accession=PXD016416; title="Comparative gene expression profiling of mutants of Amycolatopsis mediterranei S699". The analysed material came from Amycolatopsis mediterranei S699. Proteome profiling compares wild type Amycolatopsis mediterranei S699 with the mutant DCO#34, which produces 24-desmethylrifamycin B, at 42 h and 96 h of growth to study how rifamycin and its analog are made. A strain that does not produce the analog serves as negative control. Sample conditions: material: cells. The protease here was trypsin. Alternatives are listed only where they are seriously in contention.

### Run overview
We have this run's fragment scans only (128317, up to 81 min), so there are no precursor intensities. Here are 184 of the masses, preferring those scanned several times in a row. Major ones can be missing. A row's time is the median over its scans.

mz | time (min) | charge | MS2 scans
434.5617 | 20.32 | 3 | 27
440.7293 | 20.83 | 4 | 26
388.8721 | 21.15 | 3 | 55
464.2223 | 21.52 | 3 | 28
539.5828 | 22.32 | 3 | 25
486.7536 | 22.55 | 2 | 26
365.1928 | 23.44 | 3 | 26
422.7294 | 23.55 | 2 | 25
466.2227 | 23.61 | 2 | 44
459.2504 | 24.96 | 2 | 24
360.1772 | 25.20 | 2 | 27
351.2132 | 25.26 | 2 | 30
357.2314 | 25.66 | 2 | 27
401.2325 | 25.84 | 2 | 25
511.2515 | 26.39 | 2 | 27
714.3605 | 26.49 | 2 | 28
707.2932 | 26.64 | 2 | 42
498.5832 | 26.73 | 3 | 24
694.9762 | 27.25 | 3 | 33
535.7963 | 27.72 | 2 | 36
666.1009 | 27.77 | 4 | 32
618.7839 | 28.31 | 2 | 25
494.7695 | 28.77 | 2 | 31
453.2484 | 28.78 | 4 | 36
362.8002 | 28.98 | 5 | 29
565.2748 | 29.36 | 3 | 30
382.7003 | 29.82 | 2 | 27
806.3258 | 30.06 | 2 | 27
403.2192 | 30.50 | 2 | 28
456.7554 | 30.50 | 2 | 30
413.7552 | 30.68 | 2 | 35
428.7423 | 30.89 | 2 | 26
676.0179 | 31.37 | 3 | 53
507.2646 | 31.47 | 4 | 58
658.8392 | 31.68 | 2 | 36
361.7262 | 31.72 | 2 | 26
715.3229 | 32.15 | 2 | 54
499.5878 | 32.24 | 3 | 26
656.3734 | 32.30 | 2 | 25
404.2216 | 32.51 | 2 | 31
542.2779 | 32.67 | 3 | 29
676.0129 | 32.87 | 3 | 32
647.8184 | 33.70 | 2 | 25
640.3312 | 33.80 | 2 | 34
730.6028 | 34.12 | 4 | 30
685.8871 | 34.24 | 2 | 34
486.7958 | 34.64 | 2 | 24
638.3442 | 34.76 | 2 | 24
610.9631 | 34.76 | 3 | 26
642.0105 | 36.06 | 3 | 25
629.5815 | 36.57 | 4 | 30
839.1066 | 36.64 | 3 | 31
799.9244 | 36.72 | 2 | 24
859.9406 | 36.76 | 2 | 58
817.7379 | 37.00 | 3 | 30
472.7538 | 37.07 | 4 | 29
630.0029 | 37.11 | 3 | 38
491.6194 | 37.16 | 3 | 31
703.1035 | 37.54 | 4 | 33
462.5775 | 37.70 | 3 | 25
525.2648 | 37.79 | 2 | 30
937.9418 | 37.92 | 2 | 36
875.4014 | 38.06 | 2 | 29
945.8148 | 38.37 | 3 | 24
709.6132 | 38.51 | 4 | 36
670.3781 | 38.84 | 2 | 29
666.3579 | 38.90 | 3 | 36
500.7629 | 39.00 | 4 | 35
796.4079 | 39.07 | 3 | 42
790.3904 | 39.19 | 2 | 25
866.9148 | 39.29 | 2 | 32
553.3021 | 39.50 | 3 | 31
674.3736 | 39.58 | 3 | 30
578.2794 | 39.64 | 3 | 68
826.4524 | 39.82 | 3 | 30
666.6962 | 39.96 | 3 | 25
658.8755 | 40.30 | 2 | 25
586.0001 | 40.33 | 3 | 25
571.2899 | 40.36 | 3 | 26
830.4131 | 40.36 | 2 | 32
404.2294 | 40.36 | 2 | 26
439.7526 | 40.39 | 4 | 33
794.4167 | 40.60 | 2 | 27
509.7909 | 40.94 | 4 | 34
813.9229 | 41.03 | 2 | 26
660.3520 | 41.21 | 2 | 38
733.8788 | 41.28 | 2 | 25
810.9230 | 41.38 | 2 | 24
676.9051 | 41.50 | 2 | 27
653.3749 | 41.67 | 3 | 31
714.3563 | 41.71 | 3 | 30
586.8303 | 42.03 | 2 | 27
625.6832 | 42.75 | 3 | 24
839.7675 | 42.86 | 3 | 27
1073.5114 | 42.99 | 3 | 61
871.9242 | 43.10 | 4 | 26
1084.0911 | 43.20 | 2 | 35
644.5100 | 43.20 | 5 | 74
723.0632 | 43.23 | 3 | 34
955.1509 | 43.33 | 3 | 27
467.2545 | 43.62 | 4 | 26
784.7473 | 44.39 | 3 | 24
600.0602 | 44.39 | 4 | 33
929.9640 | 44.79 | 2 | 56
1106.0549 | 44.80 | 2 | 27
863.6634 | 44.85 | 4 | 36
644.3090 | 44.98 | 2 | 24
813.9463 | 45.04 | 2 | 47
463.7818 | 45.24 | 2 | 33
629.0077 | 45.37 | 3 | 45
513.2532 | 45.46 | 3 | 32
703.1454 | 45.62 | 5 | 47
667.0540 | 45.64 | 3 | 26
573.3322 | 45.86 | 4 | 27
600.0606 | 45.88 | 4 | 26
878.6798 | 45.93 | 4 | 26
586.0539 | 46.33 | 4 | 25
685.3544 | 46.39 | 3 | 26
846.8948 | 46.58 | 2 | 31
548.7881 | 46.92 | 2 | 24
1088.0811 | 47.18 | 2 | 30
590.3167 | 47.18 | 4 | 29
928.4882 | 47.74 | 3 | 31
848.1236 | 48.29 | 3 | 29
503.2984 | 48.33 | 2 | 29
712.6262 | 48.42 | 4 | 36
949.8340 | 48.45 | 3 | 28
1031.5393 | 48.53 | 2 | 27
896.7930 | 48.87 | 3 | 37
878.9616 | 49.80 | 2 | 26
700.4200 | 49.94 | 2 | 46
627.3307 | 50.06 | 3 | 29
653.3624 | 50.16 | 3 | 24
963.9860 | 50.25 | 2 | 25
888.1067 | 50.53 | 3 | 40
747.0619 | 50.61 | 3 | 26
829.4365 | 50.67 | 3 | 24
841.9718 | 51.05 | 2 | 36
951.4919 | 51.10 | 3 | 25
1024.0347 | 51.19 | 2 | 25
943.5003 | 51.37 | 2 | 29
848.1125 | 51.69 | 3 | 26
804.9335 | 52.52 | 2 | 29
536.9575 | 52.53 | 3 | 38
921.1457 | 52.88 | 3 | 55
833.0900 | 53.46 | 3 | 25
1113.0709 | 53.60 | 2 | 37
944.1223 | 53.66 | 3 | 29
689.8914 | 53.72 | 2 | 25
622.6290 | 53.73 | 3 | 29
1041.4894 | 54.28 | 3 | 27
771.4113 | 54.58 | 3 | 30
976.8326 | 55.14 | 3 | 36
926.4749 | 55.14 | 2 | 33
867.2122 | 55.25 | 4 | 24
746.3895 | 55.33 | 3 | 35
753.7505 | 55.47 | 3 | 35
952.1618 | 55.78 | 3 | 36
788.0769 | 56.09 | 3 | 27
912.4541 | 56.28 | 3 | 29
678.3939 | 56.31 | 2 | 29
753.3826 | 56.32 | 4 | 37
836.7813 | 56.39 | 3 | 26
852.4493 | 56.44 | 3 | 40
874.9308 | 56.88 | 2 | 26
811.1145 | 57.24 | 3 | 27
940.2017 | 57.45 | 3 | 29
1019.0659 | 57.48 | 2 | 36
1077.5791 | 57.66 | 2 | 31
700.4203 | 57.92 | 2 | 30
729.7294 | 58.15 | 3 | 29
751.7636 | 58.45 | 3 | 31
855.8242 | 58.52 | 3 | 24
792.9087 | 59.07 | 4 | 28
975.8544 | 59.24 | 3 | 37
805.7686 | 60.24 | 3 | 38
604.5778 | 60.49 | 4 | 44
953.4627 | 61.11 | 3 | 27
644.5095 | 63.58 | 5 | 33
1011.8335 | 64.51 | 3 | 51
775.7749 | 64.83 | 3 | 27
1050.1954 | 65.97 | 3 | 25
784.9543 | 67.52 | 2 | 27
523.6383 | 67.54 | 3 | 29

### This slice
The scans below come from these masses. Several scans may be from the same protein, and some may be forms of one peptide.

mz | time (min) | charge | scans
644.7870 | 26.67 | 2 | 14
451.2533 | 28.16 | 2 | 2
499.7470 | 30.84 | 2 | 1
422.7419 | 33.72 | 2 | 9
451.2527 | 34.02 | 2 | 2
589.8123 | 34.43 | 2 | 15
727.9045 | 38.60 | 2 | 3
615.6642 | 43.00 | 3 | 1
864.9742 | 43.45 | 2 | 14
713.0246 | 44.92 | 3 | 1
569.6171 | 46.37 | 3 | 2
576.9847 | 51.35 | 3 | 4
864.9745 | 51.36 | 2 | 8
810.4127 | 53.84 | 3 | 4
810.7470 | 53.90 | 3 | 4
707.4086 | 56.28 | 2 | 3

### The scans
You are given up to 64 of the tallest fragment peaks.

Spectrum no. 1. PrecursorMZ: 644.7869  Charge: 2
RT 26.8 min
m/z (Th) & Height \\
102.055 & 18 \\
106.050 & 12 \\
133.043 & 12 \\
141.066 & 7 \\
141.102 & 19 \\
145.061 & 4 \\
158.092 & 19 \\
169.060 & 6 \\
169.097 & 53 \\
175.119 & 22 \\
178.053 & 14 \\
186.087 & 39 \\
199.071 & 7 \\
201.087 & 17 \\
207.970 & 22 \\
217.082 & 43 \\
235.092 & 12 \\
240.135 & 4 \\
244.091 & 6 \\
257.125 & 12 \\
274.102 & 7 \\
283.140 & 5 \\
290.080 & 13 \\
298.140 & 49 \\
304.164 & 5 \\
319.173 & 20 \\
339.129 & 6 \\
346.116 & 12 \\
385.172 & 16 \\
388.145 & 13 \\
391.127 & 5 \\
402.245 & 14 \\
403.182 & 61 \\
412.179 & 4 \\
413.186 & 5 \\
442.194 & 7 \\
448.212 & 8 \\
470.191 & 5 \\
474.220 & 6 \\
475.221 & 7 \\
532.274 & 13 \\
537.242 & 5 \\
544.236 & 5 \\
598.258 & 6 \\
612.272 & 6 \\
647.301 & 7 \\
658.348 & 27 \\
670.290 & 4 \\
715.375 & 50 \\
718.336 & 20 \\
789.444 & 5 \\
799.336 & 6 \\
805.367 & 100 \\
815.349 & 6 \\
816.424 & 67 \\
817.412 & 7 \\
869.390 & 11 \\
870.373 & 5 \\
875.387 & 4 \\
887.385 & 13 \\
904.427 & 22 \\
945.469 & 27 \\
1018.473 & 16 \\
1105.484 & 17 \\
Putative peptide: NAAGTEAAEAPAES 99%
Annotated peaks:
102.055	E immonium
106.050	y1
158.092	a2
169.060	b2-NH3
186.087	b2
217.082	y2-H2O
235.092	y2
240.135	APA internal
257.125	b3
298.140	EAP internal
385.172	y4-H2O
403.182	y4
474.220	y5
544.236	b6
815.349	b9

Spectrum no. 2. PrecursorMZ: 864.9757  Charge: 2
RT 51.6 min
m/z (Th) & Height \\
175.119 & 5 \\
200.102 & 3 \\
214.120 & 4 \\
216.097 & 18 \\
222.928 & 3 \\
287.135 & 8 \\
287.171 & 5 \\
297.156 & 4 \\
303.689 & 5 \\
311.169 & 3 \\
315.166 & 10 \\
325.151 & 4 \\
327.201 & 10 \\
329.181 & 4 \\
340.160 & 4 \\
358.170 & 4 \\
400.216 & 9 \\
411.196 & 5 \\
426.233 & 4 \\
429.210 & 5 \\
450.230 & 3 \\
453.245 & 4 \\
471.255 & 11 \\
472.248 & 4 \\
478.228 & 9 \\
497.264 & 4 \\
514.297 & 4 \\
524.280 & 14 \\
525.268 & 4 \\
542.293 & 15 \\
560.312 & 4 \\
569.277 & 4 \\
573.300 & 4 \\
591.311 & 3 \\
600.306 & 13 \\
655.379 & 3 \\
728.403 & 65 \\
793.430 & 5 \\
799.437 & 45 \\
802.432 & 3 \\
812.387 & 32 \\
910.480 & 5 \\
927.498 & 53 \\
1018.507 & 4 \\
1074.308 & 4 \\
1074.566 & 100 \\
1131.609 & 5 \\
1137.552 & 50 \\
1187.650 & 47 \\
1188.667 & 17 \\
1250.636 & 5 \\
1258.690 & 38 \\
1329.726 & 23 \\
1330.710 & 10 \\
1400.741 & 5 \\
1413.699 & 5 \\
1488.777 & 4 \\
Putative peptide: LSQAAALFQAPASQVAR 99%
Annotated peaks:
175.119	y1
200.102	QA internal
214.120	AAA internal
216.097	SQ internal
287.135	SQA internal
297.156	QAP internal
311.169	b3-H2O
315.166	SQV internal
327.201	AAAL internal
329.181	b3
358.170	SQAA internal
400.216	b4
453.245	b5-H2O
471.255	b5
514.297	a6
524.280	b6-H2O
525.268	b6-NH3
542.293	b6
560.312	y5
655.379	b7
728.403	y7
799.437	y8
802.432	b8
910.480	y9-NH3
927.498	y9
1074.566	y10
1187.650	y11
1258.690	y12
1329.726	y13
1400.741	y14

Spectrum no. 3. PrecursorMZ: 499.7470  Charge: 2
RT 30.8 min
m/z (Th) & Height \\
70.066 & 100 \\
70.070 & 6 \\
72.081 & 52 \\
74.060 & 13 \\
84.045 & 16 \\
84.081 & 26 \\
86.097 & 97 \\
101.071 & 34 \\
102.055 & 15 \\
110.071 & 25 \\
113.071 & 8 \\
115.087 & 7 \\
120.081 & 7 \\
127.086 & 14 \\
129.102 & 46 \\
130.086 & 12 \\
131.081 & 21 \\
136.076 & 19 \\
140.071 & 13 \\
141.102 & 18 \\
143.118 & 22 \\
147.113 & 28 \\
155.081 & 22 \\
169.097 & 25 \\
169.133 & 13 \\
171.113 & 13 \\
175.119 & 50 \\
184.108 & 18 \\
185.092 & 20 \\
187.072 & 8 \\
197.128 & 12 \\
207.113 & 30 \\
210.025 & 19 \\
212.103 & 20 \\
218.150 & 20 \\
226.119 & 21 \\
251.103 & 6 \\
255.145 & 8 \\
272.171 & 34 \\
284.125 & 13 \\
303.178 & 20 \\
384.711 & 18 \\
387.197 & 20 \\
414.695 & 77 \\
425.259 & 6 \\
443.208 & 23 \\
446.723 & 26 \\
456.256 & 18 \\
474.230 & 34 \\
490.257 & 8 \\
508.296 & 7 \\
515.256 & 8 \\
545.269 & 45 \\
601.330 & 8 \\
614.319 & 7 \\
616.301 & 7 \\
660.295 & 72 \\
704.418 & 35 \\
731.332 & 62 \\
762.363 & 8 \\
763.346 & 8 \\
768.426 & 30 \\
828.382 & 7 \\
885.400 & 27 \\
Putative peptide: IGPADASPDR 99%
Annotated peaks:
70.066	P immonium
86.097	L/I immonium
127.086	GP-CO internal
141.102	PA-CO internal
143.118	a2
155.081	GP internal
169.097	PA internal
171.113	b2
175.119	y1
185.092	SP internal
187.072	AD internal
226.119	GPA internal
284.125	PAD internal
387.197	y3
414.695	y8++
443.208	y9++
474.230	y4
545.269	y5
660.295	y6
731.332	y7
828.382	y8
885.400	y9

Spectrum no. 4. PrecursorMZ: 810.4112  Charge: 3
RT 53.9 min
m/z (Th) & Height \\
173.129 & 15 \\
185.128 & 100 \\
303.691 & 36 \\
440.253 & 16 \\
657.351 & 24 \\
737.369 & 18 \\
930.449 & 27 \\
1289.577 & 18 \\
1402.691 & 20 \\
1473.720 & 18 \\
Putative peptide: LAAGSGLADVTALEEGHLSDFLDK 60%; alternatively something unlisted 40%
Annotated peaks:
185.128	b2
737.369	y13++
930.449	y17++
1289.577	y11
1402.691	y12
1473.720	y13

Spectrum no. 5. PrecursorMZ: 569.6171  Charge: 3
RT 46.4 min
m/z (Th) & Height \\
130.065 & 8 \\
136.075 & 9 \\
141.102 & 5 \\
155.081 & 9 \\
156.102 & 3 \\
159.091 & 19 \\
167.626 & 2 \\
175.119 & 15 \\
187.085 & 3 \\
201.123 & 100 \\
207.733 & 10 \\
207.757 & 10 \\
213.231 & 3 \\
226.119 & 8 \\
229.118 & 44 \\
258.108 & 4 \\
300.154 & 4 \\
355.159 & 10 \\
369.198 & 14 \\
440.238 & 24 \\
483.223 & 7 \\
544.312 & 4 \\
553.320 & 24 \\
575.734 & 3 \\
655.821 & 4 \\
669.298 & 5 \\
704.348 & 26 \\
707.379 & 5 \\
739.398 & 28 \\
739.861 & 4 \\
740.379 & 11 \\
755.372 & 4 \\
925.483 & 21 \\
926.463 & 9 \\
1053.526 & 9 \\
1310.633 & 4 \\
Putative peptide: DIAPGAEQWWLAGHR 99%
Annotated peaks:
155.081	PG internal
159.091	W immonium
175.119	y1
201.123	a2
226.119	APG internal
229.118	b2
258.108	EQ internal
300.154	b3
355.159	PGAE internal
369.198	y3
440.238	y4
553.320	y5
655.821	y11++
669.298	PGAEQW internal
704.348	y12++
739.398	y6
739.861	y13++
925.483	y7
1053.526	y8
1310.633	y11

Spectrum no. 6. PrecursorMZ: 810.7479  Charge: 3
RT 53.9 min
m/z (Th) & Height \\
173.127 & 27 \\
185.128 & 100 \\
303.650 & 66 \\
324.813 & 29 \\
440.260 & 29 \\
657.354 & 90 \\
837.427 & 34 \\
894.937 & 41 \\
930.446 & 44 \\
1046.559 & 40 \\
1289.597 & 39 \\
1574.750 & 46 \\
Putative peptide: LAAGSGLADVTALEEGHLSDFLDK at M+1 90%
Annotated peaks:
185.128	b2
837.427	y7
894.937	y16++
930.446	y17++
1289.597	y11
1574.750	y14

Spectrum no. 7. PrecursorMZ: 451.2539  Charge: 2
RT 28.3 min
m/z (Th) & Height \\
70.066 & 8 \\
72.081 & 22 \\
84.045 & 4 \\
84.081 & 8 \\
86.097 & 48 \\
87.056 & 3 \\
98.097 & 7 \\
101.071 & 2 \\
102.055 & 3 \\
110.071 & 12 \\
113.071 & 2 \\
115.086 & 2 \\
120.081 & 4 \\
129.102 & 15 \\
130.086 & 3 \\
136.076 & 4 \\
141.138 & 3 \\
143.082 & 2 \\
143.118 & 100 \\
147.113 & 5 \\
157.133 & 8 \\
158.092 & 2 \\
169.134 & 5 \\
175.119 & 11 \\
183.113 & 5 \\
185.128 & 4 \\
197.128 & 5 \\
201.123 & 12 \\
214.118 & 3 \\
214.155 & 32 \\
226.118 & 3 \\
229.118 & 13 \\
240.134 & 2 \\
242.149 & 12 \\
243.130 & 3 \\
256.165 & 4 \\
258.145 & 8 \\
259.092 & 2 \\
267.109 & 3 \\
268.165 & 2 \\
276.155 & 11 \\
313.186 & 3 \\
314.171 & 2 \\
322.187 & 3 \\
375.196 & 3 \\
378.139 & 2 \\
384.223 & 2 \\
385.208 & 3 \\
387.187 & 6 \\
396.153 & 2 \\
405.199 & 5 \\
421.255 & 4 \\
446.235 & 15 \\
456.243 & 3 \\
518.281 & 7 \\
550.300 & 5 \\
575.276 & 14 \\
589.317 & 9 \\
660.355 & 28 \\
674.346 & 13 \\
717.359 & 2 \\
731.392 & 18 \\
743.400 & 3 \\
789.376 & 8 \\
Putative peptide: (cam)-LAAALEEK 85%; alternatively something unlisted 15%
Annotated peaks:
84.045	E-H2O immonium
84.081	K-NH3 immonium
86.097	L/I immonium
102.055	E immonium
115.086	AA-CO internal
129.102	y1-H2O
130.086	y1-NH3
143.082	AA internal
143.118	a1
147.113	y1
157.133	AL-CO internal
185.128	AL internal
214.118	AAA internal
214.155	a2
242.149	b2
256.165	AAL internal
258.145	y2-H2O
259.092	EE internal
276.155	y2
313.186	b3
314.171	ALE internal
384.223	b4
385.208	AALE internal
387.187	y3-H2O
405.199	y3
518.281	y4
589.317	y5
660.355	y6
731.392	y7

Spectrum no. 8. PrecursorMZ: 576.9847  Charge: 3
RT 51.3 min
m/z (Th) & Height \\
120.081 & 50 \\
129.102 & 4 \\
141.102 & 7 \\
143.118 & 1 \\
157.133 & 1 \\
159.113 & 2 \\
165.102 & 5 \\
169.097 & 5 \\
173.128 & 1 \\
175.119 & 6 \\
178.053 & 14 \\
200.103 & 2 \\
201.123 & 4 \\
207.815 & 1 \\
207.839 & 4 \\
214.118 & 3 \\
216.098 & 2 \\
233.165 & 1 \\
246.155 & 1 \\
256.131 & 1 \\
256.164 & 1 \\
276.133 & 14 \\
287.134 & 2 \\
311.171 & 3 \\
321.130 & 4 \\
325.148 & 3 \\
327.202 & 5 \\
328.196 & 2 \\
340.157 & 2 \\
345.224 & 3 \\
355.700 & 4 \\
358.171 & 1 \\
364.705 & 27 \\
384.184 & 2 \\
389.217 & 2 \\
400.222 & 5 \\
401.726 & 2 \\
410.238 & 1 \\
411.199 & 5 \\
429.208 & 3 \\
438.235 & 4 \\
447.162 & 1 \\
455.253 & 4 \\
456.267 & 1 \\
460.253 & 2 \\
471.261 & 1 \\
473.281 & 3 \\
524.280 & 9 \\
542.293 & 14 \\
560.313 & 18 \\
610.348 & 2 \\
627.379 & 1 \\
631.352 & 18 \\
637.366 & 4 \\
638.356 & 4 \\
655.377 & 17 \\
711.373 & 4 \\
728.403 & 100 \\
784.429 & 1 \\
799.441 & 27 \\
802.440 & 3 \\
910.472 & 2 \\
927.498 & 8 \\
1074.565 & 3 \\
Same neutral mass as scan 2, in a different charge state and at about the same time. The peaks in common include that scan's b7, b8, y1, y5, y7, y8, y9 and y10.
Putative peptide: LSQAAALFQAPASQVAR 99%
Annotated peaks:
120.081	F immonium
141.102	AP-CO internal
169.097	AP internal
173.128	a2
175.119	y1
200.103	QA internal
201.123	b2
214.118	AAA internal
216.098	SQ internal
246.155	y2
256.131	PAS internal
256.164	AAL internal
276.133	FQ internal
287.134	SQA internal
311.171	b3-H2O
327.202	AAAL internal
328.196	y3-NH3
345.224	y3
355.700	y7-H2O++
358.171	SQAA internal
364.705	y7++
384.184	PASQ internal
389.217	LFQ internal
400.222	b4
460.253	ALFQ internal
471.261	b5
473.281	y4
524.280	b6-H2O
542.293	b6
560.313	y5
627.379	a7
631.352	y6
637.366	b7-H2O
638.356	b7-NH3
655.377	b7
711.373	y7-NH3
728.403	y7
784.429	b8-H2O
799.441	y8
802.440	b8
910.472	y9-NH3
927.498	y9
1074.565	y10

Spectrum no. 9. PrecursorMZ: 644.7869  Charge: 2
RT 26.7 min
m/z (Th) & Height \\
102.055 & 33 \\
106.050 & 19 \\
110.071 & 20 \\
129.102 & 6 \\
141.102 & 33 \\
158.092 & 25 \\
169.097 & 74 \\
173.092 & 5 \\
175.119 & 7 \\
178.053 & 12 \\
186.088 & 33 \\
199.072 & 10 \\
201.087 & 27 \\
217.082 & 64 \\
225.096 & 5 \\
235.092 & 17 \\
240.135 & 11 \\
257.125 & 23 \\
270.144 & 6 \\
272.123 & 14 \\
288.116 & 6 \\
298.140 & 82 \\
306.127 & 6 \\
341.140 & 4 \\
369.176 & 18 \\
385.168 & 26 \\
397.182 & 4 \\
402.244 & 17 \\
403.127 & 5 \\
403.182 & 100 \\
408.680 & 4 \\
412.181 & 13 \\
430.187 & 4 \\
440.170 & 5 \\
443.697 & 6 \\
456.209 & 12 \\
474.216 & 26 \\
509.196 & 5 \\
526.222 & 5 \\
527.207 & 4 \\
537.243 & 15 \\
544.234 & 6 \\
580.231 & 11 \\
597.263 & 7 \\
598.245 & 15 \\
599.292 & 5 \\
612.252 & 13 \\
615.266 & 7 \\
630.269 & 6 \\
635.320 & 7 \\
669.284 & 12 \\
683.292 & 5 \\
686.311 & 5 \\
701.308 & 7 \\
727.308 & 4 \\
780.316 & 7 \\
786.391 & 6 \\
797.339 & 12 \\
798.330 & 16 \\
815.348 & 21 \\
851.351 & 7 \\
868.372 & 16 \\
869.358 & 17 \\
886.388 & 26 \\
The same precursor as scan 1 and at about the same time. Shared peaks include scan 1's b2, b3, b6, b9, y1, y2, y4 and y5.
Putative peptide: NAAGTEAAEAPAES 99%
Annotated peaks:
102.055	E immonium
106.050	y1
141.102	AP-CO internal
158.092	a2
169.097	AP internal
173.092	EA-CO internal
186.088	b2
201.087	EA internal
217.082	y2-H2O
235.092	y2
240.135	APA internal
257.125	b3
272.123	EAA internal
288.116	y3-H2O
298.140	EAP internal
306.127	y3
369.176	AEAP internal
385.168	y4-H2O
397.182	b5-H2O
403.182	y4
456.209	y5-H2O
474.216	y5
526.222	b6-H2O
527.207	b6-NH3
544.234	b6
597.263	b7-H2O
598.245	b7-NH3
615.266	b7
669.284	b8-NH3
686.311	b8
797.339	b9-H2O
798.330	b9-NH3
815.348	b9
868.372	b10-H2O
869.358	b10-NH3
886.388	b10

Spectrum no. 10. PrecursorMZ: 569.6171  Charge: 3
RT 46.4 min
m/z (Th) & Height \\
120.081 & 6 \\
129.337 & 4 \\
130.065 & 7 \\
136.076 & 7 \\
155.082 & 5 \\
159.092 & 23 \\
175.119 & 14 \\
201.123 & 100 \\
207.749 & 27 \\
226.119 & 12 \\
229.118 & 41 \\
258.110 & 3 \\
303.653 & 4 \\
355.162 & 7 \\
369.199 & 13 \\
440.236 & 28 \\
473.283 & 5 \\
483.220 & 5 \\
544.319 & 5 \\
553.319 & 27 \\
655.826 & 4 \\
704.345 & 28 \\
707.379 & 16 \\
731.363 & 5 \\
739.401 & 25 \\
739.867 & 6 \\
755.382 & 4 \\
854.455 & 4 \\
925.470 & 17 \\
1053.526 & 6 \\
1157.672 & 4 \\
The same precursor as scan 5 and at about the same time. Recurring here: that scan's y3, y4, y5, y6, y7, y11++, y12++ and y13++.
Putative peptide: DIAPGAEQWWLAGHR 99%
Annotated peaks:
155.082	PG internal
159.092	W immonium
175.119	y1
201.123	a2
226.119	APG internal
229.118	b2
258.110	EQ internal
355.162	PGAE internal
369.199	y3
440.236	y4
483.220	PGAEQ internal
553.319	y5
655.826	y11++
704.345	y12++
739.401	y6
739.867	y13++
925.470	y7

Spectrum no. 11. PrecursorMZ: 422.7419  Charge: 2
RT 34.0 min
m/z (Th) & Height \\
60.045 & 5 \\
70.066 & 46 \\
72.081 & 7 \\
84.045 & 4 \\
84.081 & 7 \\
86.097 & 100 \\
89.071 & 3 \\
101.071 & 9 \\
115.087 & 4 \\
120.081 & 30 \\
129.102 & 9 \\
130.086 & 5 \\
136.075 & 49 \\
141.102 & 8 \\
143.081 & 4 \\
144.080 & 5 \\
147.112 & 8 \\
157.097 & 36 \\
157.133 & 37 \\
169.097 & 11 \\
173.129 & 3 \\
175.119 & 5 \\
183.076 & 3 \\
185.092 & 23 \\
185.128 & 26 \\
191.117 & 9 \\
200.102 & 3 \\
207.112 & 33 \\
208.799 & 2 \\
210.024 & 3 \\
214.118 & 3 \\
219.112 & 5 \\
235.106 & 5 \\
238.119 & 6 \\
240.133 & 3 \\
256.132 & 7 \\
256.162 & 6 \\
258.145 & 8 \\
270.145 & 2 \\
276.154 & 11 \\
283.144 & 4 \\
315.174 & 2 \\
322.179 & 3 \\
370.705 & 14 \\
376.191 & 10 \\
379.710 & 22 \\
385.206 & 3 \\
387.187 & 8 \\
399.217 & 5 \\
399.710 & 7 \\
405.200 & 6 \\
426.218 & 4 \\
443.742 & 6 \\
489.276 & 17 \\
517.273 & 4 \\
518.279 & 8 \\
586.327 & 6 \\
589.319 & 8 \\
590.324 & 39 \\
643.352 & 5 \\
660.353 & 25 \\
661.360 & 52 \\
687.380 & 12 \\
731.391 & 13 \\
Against scan 7, the neutral mass is about 57.02 Da lighter. Recurring here: scan 7's y1, y2, y3, y4, y5, y6 and y7. Moved by the same mass: that scan's b2 to 185.128, b3 to 256.162.
Putative peptide: LAAALEEK 99%
Annotated peaks:
84.045	E-H2O immonium
84.081	K-NH3 immonium
86.097	L/I immonium
129.102	y1-H2O
130.086	y1-NH3
147.112	y1
157.133	a2
185.128	b2
214.118	AAA internal
256.162	b3
258.145	y2-H2O
276.154	y2
385.206	AALE internal
387.187	y3-H2O
405.200	y3
518.279	y4
589.319	y5
660.353	y6
731.391	y7

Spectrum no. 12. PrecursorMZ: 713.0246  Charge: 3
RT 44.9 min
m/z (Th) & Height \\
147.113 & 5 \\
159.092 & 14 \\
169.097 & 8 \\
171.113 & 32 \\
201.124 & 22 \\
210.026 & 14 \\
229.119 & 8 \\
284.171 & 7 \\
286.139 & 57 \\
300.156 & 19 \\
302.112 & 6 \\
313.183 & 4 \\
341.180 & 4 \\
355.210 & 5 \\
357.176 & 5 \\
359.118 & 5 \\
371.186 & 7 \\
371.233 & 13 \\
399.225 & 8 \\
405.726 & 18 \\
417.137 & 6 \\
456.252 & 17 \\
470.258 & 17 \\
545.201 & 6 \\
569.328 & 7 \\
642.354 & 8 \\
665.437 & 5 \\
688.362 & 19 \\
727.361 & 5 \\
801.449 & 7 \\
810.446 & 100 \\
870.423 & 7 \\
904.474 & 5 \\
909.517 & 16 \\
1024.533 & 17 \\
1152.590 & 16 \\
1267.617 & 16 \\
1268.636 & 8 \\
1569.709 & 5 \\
Putative peptide: VADIAVDWDGADVPASVTAHK 99%
Annotated peaks:
147.113	y1
159.092	W immonium
169.097	PA internal
171.113	b2
201.124	VT internal
229.119	DI internal
284.171	y2
286.139	b3
300.156	ADI internal
302.112	DW internal
355.210	y3
359.118	DGAD internal
399.225	b4
405.726	y8++
417.137	DWD internal
456.252	y4
470.258	b5
569.328	b6
642.354	y6
727.361	y14++
810.446	y8
870.423	b8
909.517	y9
1024.533	y10
1152.590	y12
1267.617	y13

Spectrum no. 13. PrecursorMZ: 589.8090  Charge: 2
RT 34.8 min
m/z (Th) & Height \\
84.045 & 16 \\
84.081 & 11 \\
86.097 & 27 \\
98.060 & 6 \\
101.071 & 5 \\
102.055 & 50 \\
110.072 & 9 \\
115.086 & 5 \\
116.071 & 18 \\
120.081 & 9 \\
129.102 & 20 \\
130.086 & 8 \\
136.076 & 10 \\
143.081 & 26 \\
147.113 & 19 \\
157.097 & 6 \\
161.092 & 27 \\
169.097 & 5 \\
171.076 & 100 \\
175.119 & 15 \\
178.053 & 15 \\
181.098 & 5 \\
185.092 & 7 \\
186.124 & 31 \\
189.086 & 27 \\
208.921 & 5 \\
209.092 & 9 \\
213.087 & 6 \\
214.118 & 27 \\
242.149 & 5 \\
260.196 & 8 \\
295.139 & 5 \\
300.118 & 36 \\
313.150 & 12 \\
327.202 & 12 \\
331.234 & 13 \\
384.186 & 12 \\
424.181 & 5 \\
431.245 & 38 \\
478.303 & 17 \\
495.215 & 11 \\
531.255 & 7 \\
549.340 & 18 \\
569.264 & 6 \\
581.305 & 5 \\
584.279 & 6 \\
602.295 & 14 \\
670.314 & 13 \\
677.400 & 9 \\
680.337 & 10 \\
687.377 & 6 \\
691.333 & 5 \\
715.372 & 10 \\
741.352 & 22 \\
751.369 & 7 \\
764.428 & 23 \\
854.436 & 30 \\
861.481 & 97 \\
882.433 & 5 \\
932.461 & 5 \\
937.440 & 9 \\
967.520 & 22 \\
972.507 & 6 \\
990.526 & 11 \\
Putative peptide: STEPSQAFALK 99%
Annotated peaks:
84.045	E-H2O immonium
84.081	K-NH3 immonium
86.097	L/I immonium
101.071	Q immonium
102.055	E immonium
120.081	F immonium
129.102	y1-H2O
130.086	y1-NH3
147.113	y1
157.097	PS-CO internal
161.092	a2
171.076	b2-H2O
185.092	PS internal
189.086	b2
260.196	y2
295.139	PSQ-H2O internal
300.118	b3-H2O
313.150	PSQ internal
331.234	y3
384.186	PSQA internal
431.245	y8++
478.303	y4
531.255	PSQAF internal
549.340	y5
602.295	PSQAFA internal
677.400	y6
764.428	y7
861.481	y8
972.507	y9-H2O
990.526	y9
Further peaks fit a co-eluting peptide: AAVDAATAEFGR, charge 2, m/z 589.79; its peaks: b2 143.081, y1 175.119, b3 242.149, y6 680.337, y7 751.369, y9 937.440

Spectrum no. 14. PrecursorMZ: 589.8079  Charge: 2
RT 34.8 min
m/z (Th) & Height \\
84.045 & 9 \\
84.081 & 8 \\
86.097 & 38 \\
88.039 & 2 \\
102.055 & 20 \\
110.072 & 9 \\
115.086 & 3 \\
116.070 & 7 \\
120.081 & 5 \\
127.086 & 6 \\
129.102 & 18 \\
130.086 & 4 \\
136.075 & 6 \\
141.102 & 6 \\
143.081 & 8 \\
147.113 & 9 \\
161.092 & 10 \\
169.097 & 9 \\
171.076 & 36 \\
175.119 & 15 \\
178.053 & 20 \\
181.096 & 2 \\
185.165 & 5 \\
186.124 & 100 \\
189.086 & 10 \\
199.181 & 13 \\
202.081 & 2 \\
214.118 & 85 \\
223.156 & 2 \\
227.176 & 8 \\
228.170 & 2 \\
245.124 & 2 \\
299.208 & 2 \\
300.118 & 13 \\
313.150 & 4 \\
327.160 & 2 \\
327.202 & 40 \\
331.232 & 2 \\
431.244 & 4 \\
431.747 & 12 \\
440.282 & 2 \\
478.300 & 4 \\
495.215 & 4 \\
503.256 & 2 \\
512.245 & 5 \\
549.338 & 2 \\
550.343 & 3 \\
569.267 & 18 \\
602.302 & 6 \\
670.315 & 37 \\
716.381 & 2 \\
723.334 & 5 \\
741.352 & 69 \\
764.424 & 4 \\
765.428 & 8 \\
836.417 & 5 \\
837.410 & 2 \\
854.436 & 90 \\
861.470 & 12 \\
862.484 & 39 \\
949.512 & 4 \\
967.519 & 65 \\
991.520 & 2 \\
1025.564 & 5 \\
The same precursor as scan 13 and at about the same time. Shared peaks include scan 13's b2, y1, y3, y4, y5, y7 and y8++.
Putative peptide: STEPSQAFALK 99%
Annotated peaks:
84.045	E-H2O immonium
84.081	K-NH3 immonium
86.097	L/I immonium
102.055	E immonium
120.081	F immonium
129.102	y1-H2O
130.086	y1-NH3
147.113	y1
161.092	a2
171.076	b2-H2O
189.086	b2
300.118	b3-H2O
331.232	y3
431.244	y8++
478.300	y4
549.338	y5
764.424	y7

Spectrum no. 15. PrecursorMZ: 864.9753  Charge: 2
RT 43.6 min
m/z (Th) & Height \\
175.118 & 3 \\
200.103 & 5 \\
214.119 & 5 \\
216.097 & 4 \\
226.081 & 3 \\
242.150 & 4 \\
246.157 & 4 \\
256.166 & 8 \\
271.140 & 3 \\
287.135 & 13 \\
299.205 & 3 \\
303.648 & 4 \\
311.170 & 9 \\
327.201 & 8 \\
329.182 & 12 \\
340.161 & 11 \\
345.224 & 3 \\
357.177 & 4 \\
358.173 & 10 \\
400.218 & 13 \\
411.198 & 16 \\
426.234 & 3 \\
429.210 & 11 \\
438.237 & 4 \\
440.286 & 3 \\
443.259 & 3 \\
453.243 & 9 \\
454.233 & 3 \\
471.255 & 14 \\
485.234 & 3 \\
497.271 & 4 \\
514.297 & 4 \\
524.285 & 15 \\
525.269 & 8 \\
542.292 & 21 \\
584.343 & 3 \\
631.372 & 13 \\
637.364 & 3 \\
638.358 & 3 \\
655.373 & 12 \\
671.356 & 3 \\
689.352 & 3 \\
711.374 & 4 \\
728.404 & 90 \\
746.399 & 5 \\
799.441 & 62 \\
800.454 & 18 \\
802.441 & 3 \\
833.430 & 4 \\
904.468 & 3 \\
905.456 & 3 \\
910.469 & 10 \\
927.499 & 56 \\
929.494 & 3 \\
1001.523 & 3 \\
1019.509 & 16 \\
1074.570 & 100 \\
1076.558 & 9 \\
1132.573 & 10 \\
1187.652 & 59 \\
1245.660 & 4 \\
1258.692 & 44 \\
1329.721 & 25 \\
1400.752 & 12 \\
Same precursor as scan 2, but 8 min earlier. Shared peaks include that scan's y7, y8, y9, y10, y11, y12, y13 and y14.
Putative peptide: LSQAAALFQAPASQVAR 99%
Annotated peaks:
175.118	y1
200.103	QA internal
214.119	AAA internal
216.097	SQ internal
246.157	y2
256.166	AAL internal
271.140	QAA internal
287.135	SQA internal
311.170	b3-H2O
327.201	AAAL internal
329.182	b3
345.224	y3
358.173	SQAA internal
400.218	b4
443.259	a5
453.243	b5-H2O
454.233	b5-NH3
471.255	b5
514.297	a6
524.285	b6-H2O
525.269	b6-NH3
542.292	b6
637.364	b7-H2O
638.358	b7-NH3
655.373	b7
711.374	y7-NH3
728.404	y7
799.441	y8
802.441	b8
910.469	y9-NH3
927.499	y9
1074.570	y10
1187.652	y11
1258.692	y12
1329.721	y13
1400.752	y14

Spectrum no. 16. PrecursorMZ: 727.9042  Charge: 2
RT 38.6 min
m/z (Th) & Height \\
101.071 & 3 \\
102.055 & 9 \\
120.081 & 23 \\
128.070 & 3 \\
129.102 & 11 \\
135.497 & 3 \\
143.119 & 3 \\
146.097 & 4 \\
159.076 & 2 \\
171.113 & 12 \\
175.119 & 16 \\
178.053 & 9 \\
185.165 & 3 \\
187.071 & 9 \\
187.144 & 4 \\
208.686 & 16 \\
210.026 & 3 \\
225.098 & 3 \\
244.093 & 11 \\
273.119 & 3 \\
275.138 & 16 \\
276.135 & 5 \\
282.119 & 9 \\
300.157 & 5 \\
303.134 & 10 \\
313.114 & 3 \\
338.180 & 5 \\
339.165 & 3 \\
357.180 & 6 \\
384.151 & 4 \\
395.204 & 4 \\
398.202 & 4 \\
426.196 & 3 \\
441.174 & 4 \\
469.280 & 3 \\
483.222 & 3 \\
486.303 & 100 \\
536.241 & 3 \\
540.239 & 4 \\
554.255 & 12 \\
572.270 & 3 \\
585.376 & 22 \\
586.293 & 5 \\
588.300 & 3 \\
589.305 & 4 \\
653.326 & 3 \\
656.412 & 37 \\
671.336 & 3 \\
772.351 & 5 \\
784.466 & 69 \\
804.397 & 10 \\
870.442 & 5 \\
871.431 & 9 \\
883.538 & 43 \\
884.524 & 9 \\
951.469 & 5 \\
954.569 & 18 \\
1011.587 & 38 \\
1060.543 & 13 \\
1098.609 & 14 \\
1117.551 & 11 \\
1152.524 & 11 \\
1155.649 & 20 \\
Putative peptide: LGEGSGAVQAVPTLR 99%
Annotated peaks:
101.071	Q immonium
102.055	E immonium
143.119	a2
159.076	GE-CO internal
171.113	b2
175.119	y1
187.071	GE internal
244.093	GEG internal
273.119	GSGA internal
300.157	b3
339.165	b4-H2O
357.180	b4
426.196	b5-H2O
469.280	y4-NH3
483.222	b6-H2O
486.303	y4
554.255	b7-H2O
572.270	b7
585.376	y5
653.326	b8-H2O
656.412	y6
671.336	b8
784.466	y7
870.442	b10
883.538	y8
954.569	y9
1011.587	y10
1098.609	y11
1155.649	y12

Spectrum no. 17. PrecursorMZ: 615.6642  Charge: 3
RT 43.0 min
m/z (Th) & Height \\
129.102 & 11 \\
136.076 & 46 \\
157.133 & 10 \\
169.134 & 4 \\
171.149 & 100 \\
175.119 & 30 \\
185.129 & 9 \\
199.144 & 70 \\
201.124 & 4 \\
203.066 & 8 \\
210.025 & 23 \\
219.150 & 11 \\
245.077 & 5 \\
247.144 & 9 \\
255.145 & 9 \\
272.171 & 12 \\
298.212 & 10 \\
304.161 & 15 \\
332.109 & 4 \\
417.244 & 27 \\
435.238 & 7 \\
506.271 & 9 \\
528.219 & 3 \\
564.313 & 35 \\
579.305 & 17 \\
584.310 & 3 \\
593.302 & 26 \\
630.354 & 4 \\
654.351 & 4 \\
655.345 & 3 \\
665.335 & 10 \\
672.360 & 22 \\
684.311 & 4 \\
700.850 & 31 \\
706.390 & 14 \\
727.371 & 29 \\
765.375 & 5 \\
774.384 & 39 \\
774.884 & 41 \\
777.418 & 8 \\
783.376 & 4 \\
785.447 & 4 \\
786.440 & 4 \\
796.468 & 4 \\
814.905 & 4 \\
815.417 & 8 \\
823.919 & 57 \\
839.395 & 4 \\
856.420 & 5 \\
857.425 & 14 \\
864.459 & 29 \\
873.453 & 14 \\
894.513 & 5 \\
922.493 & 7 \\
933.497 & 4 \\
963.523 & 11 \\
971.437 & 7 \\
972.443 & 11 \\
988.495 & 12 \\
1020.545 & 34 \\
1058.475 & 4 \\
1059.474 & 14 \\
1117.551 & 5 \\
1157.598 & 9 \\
Putative peptide: VVVFAGDHGVSALSAYPR 90%
Annotated peaks:
136.076	Y immonium
157.133	AL-CO internal
171.149	a2
175.119	y1
185.129	AL internal
199.144	b2
201.124	LS internal
219.150	VF-CO internal
247.144	VF internal
255.145	y2-NH3
272.171	y2
298.212	b3
435.238	y3
506.271	y4
579.305	y11++
593.302	y5
665.335	y13++
700.850	y14++
706.390	y6
765.375	y15-H2O++
774.384	y15++
774.884	y15++ 13C
777.418	y7
814.905	y16-H2O++
823.919	y16++
864.459	y8
873.453	y17++
963.523	y9
1020.545	y10
1157.598	y11
Further peaks fit a co-eluting peptide: KLEETALSDEYFIER, charge 3, m/z 614.97; its peaks: y2 304.161, y3 417.244, y4 564.313, b6 672.360, y5 727.371, y6 856.420, y8 1058.475

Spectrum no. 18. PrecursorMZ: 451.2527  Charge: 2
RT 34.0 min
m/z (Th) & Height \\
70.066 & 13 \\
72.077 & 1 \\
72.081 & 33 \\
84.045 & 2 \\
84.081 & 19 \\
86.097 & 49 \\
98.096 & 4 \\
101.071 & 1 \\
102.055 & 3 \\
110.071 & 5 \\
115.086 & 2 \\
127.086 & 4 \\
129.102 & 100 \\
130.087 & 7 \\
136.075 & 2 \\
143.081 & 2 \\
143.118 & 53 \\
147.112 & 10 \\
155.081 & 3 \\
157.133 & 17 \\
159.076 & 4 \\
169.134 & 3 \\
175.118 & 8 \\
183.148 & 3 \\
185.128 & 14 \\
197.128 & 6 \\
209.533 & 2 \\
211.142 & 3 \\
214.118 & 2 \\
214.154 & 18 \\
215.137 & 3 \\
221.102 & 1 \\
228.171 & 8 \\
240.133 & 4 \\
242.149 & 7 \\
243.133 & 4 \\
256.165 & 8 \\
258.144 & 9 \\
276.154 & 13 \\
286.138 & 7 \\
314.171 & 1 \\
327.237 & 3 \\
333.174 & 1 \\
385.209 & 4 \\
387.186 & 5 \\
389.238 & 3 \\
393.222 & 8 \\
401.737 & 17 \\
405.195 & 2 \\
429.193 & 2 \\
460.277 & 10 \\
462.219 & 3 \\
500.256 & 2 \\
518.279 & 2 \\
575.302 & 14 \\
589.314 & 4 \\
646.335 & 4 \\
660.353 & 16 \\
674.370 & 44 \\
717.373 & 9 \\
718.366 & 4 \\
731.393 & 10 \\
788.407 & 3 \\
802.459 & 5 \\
Same precursor as scan 7, but 6 min later. Shared peaks include that scan's b2, y1, y2, y3, y4, y5, y6 and y7.
Putative peptide: (cam)-LAAALEEK 60%; alternatively something unlisted 40%
Annotated peaks:
84.045	E-H2O immonium
84.081	K-NH3 immonium
86.097	L/I immonium
102.055	E immonium
129.102	y1-H2O
130.087	y1-NH3
143.118	a1
147.112	y1
214.118	AAA internal
214.154	a2
242.149	b2
256.165	AAL internal
258.144	y2-H2O
276.154	y2
314.171	ALE internal
385.209	AALE internal
387.186	y3-H2O
405.195	y3
518.279	y4
589.314	y5
660.353	y6
731.393	y7

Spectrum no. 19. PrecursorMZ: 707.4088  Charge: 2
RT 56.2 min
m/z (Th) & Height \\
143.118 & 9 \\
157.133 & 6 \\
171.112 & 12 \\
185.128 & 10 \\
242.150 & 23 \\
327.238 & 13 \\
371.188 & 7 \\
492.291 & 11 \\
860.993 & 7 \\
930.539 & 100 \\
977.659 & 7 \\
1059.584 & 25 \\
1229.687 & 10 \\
Putative peptide: ALGLEPILDFGLR 90%
Annotated peaks:
143.118	LG-CO internal
157.133	a2
171.112	LG internal
185.128	b2
242.150	b3
492.291	y4
930.539	y8
1059.584	y9
1229.687	y11

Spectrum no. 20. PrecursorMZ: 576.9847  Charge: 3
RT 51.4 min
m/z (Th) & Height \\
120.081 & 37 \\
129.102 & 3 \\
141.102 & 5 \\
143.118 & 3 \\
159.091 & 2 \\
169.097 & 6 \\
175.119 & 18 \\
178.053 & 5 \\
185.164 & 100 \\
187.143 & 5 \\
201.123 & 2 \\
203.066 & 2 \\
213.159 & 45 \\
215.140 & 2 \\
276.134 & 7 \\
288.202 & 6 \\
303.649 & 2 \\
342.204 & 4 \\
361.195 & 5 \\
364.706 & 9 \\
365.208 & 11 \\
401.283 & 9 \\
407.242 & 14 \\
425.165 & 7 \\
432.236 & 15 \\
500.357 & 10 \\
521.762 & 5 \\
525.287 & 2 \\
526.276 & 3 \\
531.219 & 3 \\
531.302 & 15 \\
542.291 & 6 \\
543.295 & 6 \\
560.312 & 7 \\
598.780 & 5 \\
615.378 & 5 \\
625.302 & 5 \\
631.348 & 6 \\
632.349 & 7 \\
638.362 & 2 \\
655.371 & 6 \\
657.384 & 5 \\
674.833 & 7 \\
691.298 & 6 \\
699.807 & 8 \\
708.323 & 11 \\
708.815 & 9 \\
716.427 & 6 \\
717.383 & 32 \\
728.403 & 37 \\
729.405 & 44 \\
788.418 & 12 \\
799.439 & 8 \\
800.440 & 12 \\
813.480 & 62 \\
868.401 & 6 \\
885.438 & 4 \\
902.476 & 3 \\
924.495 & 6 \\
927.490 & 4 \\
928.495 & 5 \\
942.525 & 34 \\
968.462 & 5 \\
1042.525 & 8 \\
The same precursor as scan 8 and at about the same time. The peaks in common include scan 8's b7, y1, y5, y6, y7, y7++, y8 and y9.
Putative peptide: LSQAAALFQAPASQVAR 99%
Annotated peaks:
120.081	F immonium
175.119	y1
201.123	b2
364.706	y7++
542.291	b6
543.295	y5-NH3
560.312	y5
631.348	y6
655.371	b7
728.403	y7
799.439	y8
927.490	y9

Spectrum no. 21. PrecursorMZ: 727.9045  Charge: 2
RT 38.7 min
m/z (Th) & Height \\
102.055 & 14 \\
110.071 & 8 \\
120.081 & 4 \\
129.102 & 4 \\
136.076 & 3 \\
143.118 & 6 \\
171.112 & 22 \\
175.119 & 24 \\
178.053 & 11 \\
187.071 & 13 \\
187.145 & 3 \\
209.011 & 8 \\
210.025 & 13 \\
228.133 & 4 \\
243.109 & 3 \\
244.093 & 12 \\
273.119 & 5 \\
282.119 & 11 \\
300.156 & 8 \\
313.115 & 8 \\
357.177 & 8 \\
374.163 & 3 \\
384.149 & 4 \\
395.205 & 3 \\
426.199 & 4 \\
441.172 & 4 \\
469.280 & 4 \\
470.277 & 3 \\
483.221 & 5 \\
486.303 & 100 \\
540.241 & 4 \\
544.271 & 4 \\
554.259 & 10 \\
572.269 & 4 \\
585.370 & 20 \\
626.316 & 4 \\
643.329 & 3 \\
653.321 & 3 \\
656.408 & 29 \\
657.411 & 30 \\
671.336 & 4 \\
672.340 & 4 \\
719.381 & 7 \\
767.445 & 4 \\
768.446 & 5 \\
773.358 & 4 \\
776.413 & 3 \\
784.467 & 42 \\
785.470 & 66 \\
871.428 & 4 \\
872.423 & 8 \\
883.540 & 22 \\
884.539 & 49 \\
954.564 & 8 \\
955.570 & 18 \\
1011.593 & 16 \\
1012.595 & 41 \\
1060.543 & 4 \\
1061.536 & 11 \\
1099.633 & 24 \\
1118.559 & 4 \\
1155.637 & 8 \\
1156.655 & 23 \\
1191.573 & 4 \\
The same precursor as scan 16 and at about the same time. Recurring here: that scan's y4, y5, y6, y7, y8, y9, y10 and y12.
Putative peptide: LGEGSGAVQAVPTLR 99%
Annotated peaks:
102.055	E immonium
143.118	a2
171.112	b2
175.119	y1
187.071	GE internal
228.133	VQ internal
244.093	GEG internal
273.119	GSGA internal
300.156	b3
357.177	b4
426.199	b5-H2O
469.280	y4-NH3
483.221	b6-H2O
486.303	y4
544.271	a7
554.259	b7-H2O
572.269	b7
585.370	y5
653.321	b8-H2O
656.408	y6
671.336	b8
719.381	parent-NH3++
767.445	y7-NH3
784.467	y7
883.540	y8
954.564	y9
1011.593	y10
1155.637	y12

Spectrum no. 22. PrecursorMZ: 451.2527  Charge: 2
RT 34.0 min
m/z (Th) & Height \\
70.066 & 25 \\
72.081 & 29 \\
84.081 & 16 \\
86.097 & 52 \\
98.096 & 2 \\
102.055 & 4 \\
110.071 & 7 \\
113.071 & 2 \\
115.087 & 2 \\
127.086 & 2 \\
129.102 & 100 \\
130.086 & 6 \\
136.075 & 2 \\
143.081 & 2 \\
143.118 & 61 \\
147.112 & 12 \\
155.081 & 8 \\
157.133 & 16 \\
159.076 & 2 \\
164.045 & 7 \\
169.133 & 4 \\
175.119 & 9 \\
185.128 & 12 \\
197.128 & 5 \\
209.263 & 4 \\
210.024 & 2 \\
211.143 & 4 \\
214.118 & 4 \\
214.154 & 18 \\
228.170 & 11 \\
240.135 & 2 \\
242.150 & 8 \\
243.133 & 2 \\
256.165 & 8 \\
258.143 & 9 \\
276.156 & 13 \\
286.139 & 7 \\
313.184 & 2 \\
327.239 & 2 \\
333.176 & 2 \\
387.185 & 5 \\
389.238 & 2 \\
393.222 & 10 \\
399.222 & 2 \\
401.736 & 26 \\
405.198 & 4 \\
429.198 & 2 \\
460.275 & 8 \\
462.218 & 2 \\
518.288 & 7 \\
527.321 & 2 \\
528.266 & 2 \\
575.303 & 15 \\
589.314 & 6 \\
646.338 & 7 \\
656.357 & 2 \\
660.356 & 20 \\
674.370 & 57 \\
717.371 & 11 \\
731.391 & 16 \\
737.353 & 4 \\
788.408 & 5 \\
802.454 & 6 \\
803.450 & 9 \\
The same precursor as scan 7, but 6 min later. Shared peaks include scan 7's b3, y1, y2, y3, y4, y5, y6 and y7.
Putative peptide: (cam)-LAAALEEK 70%; alternatively something unlisted 30%
Annotated peaks:
84.081	K-NH3 immonium
86.097	L/I immonium
102.055	E immonium
129.102	y1-H2O
130.086	y1-NH3
143.118	a1
147.112	y1
214.118	AAA internal
214.154	a2
242.150	b2
256.165	AAL internal
258.143	y2-H2O
276.156	y2
313.184	b3
387.185	y3-H2O
405.198	y3
518.288	y4
589.314	y5
660.356	y6
731.391	y7

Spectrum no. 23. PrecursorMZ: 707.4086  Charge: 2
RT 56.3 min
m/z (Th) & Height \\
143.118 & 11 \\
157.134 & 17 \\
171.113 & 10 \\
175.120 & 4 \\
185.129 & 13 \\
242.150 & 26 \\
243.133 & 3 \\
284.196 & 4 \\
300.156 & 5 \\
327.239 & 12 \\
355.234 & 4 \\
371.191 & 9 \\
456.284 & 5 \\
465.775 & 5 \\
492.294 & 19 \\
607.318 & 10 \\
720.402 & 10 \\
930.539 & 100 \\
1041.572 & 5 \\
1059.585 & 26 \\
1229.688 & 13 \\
The same precursor as scan 19 and at about the same time. Shared peaks include that scan's b2, b3, y4, y8, y9 and y11.
Putative peptide: ALGLEPILDFGLR 99%
Annotated peaks:
143.118	LG-CO internal
157.134	a2
171.113	LG internal
175.120	y1
185.129	b2
242.150	b3
243.133	LE internal
284.196	LGL internal
300.156	GLE internal
327.239	a4
355.234	b4
465.775	y8++
492.294	y4
607.318	y5
720.402	y6
930.539	y8
1041.572	y9-H2O
1059.585	y9
1229.688	y11

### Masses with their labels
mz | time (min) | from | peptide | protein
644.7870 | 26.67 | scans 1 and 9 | NAAGTEAAEAPAES | rplJ
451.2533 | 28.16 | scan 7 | (cam)-LAAALEEK | rplJ
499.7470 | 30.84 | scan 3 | IGPADASPDR | Sugar ABC transporter periplasmic protein (A0A9R0UAL5)
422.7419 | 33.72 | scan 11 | LAAALEEK | rplJ
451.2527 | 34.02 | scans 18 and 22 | (cam)-LAAALEEK (uncertain) | rplJ, if the peptide is right
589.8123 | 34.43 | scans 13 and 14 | STEPSQAFALK | Nicotinate-nucleotide--dimethylbenzimidazole phosphoribosyltransferase (A0A9R0UCF0)
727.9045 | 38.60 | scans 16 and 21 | LGEGSGAVQAVPTLR | Nicotinate-nucleotide--dimethylbenzimidazole phosphoribosyltransferase (A0A9R0UCF0)
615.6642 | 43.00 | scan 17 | VVVFAGDHGVSALSAYPR | Nicotinate-nucleotide--dimethylbenzimidazole phosphoribosyltransferase (A0A9R0UCF0)
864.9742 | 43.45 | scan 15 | LSQAAALFQAPASQVAR | rplJ
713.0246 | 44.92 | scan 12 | VADIAVDWDGADVPASVTAHK | Nicotinate-nucleotide--dimethylbenzimidazole phosphoribosyltransferase (A0A9R0UCF0)
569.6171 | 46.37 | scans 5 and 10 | DIAPGAEQWWLAGHR | Nicotinate-nucleotide--dimethylbenzimidazole phosphoribosyltransferase (A0A9R0UCF0)
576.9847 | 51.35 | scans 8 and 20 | LSQAAALFQAPASQVAR | rplJ
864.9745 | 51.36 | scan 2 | LSQAAALFQAPASQVAR | rplJ
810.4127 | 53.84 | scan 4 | LAAGSGLADVTALEEGHLSDFLDK (uncertain) | Sugar ABC transporter periplasmic protein (A0A9R0UAL5), if the peptide is right
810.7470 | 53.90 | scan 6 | LAAGSGLADVTALEEGHLSDFLDK at M+1 | Sugar ABC transporter periplasmic protein (A0A9R0UAL5)
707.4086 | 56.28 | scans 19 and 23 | ALGLEPILDFGLR | Nicotinate-nucleotide--dimethylbenzimidazole phosphoribosyltransferase (A0A9R0UCF0)

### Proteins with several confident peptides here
- Scans 1, 2, 7, 8, 9, 11, 15 and 20: 3 peptides of Large ribosomal subunit protein uL10 (rplJ, A0A9R0U627). These scans cover residues 144-168 and 171-184 of its 184 residues. Scans 18 and 22 may belong here too.
- Scans 3 and 6: 2 peptides of Sugar ABC transporter periplasmic protein (RAM_26465, A0A9R0UAL5). These scans cover residues 89-112 and 122-131 of its 434 residues. Scan 4 may belong here too.
- Scans 5, 10, 12, 13, 14, 16, 17, 19, 21 and 23: 6 peptides of Nicotinate-nucleotide--dimethylbenzimidazole phosphoribosyltransferase (RAM_36160, A0A9R0UCF0). These scans cover residues 56-73, 103-123 and 268-321 of its 337 residues.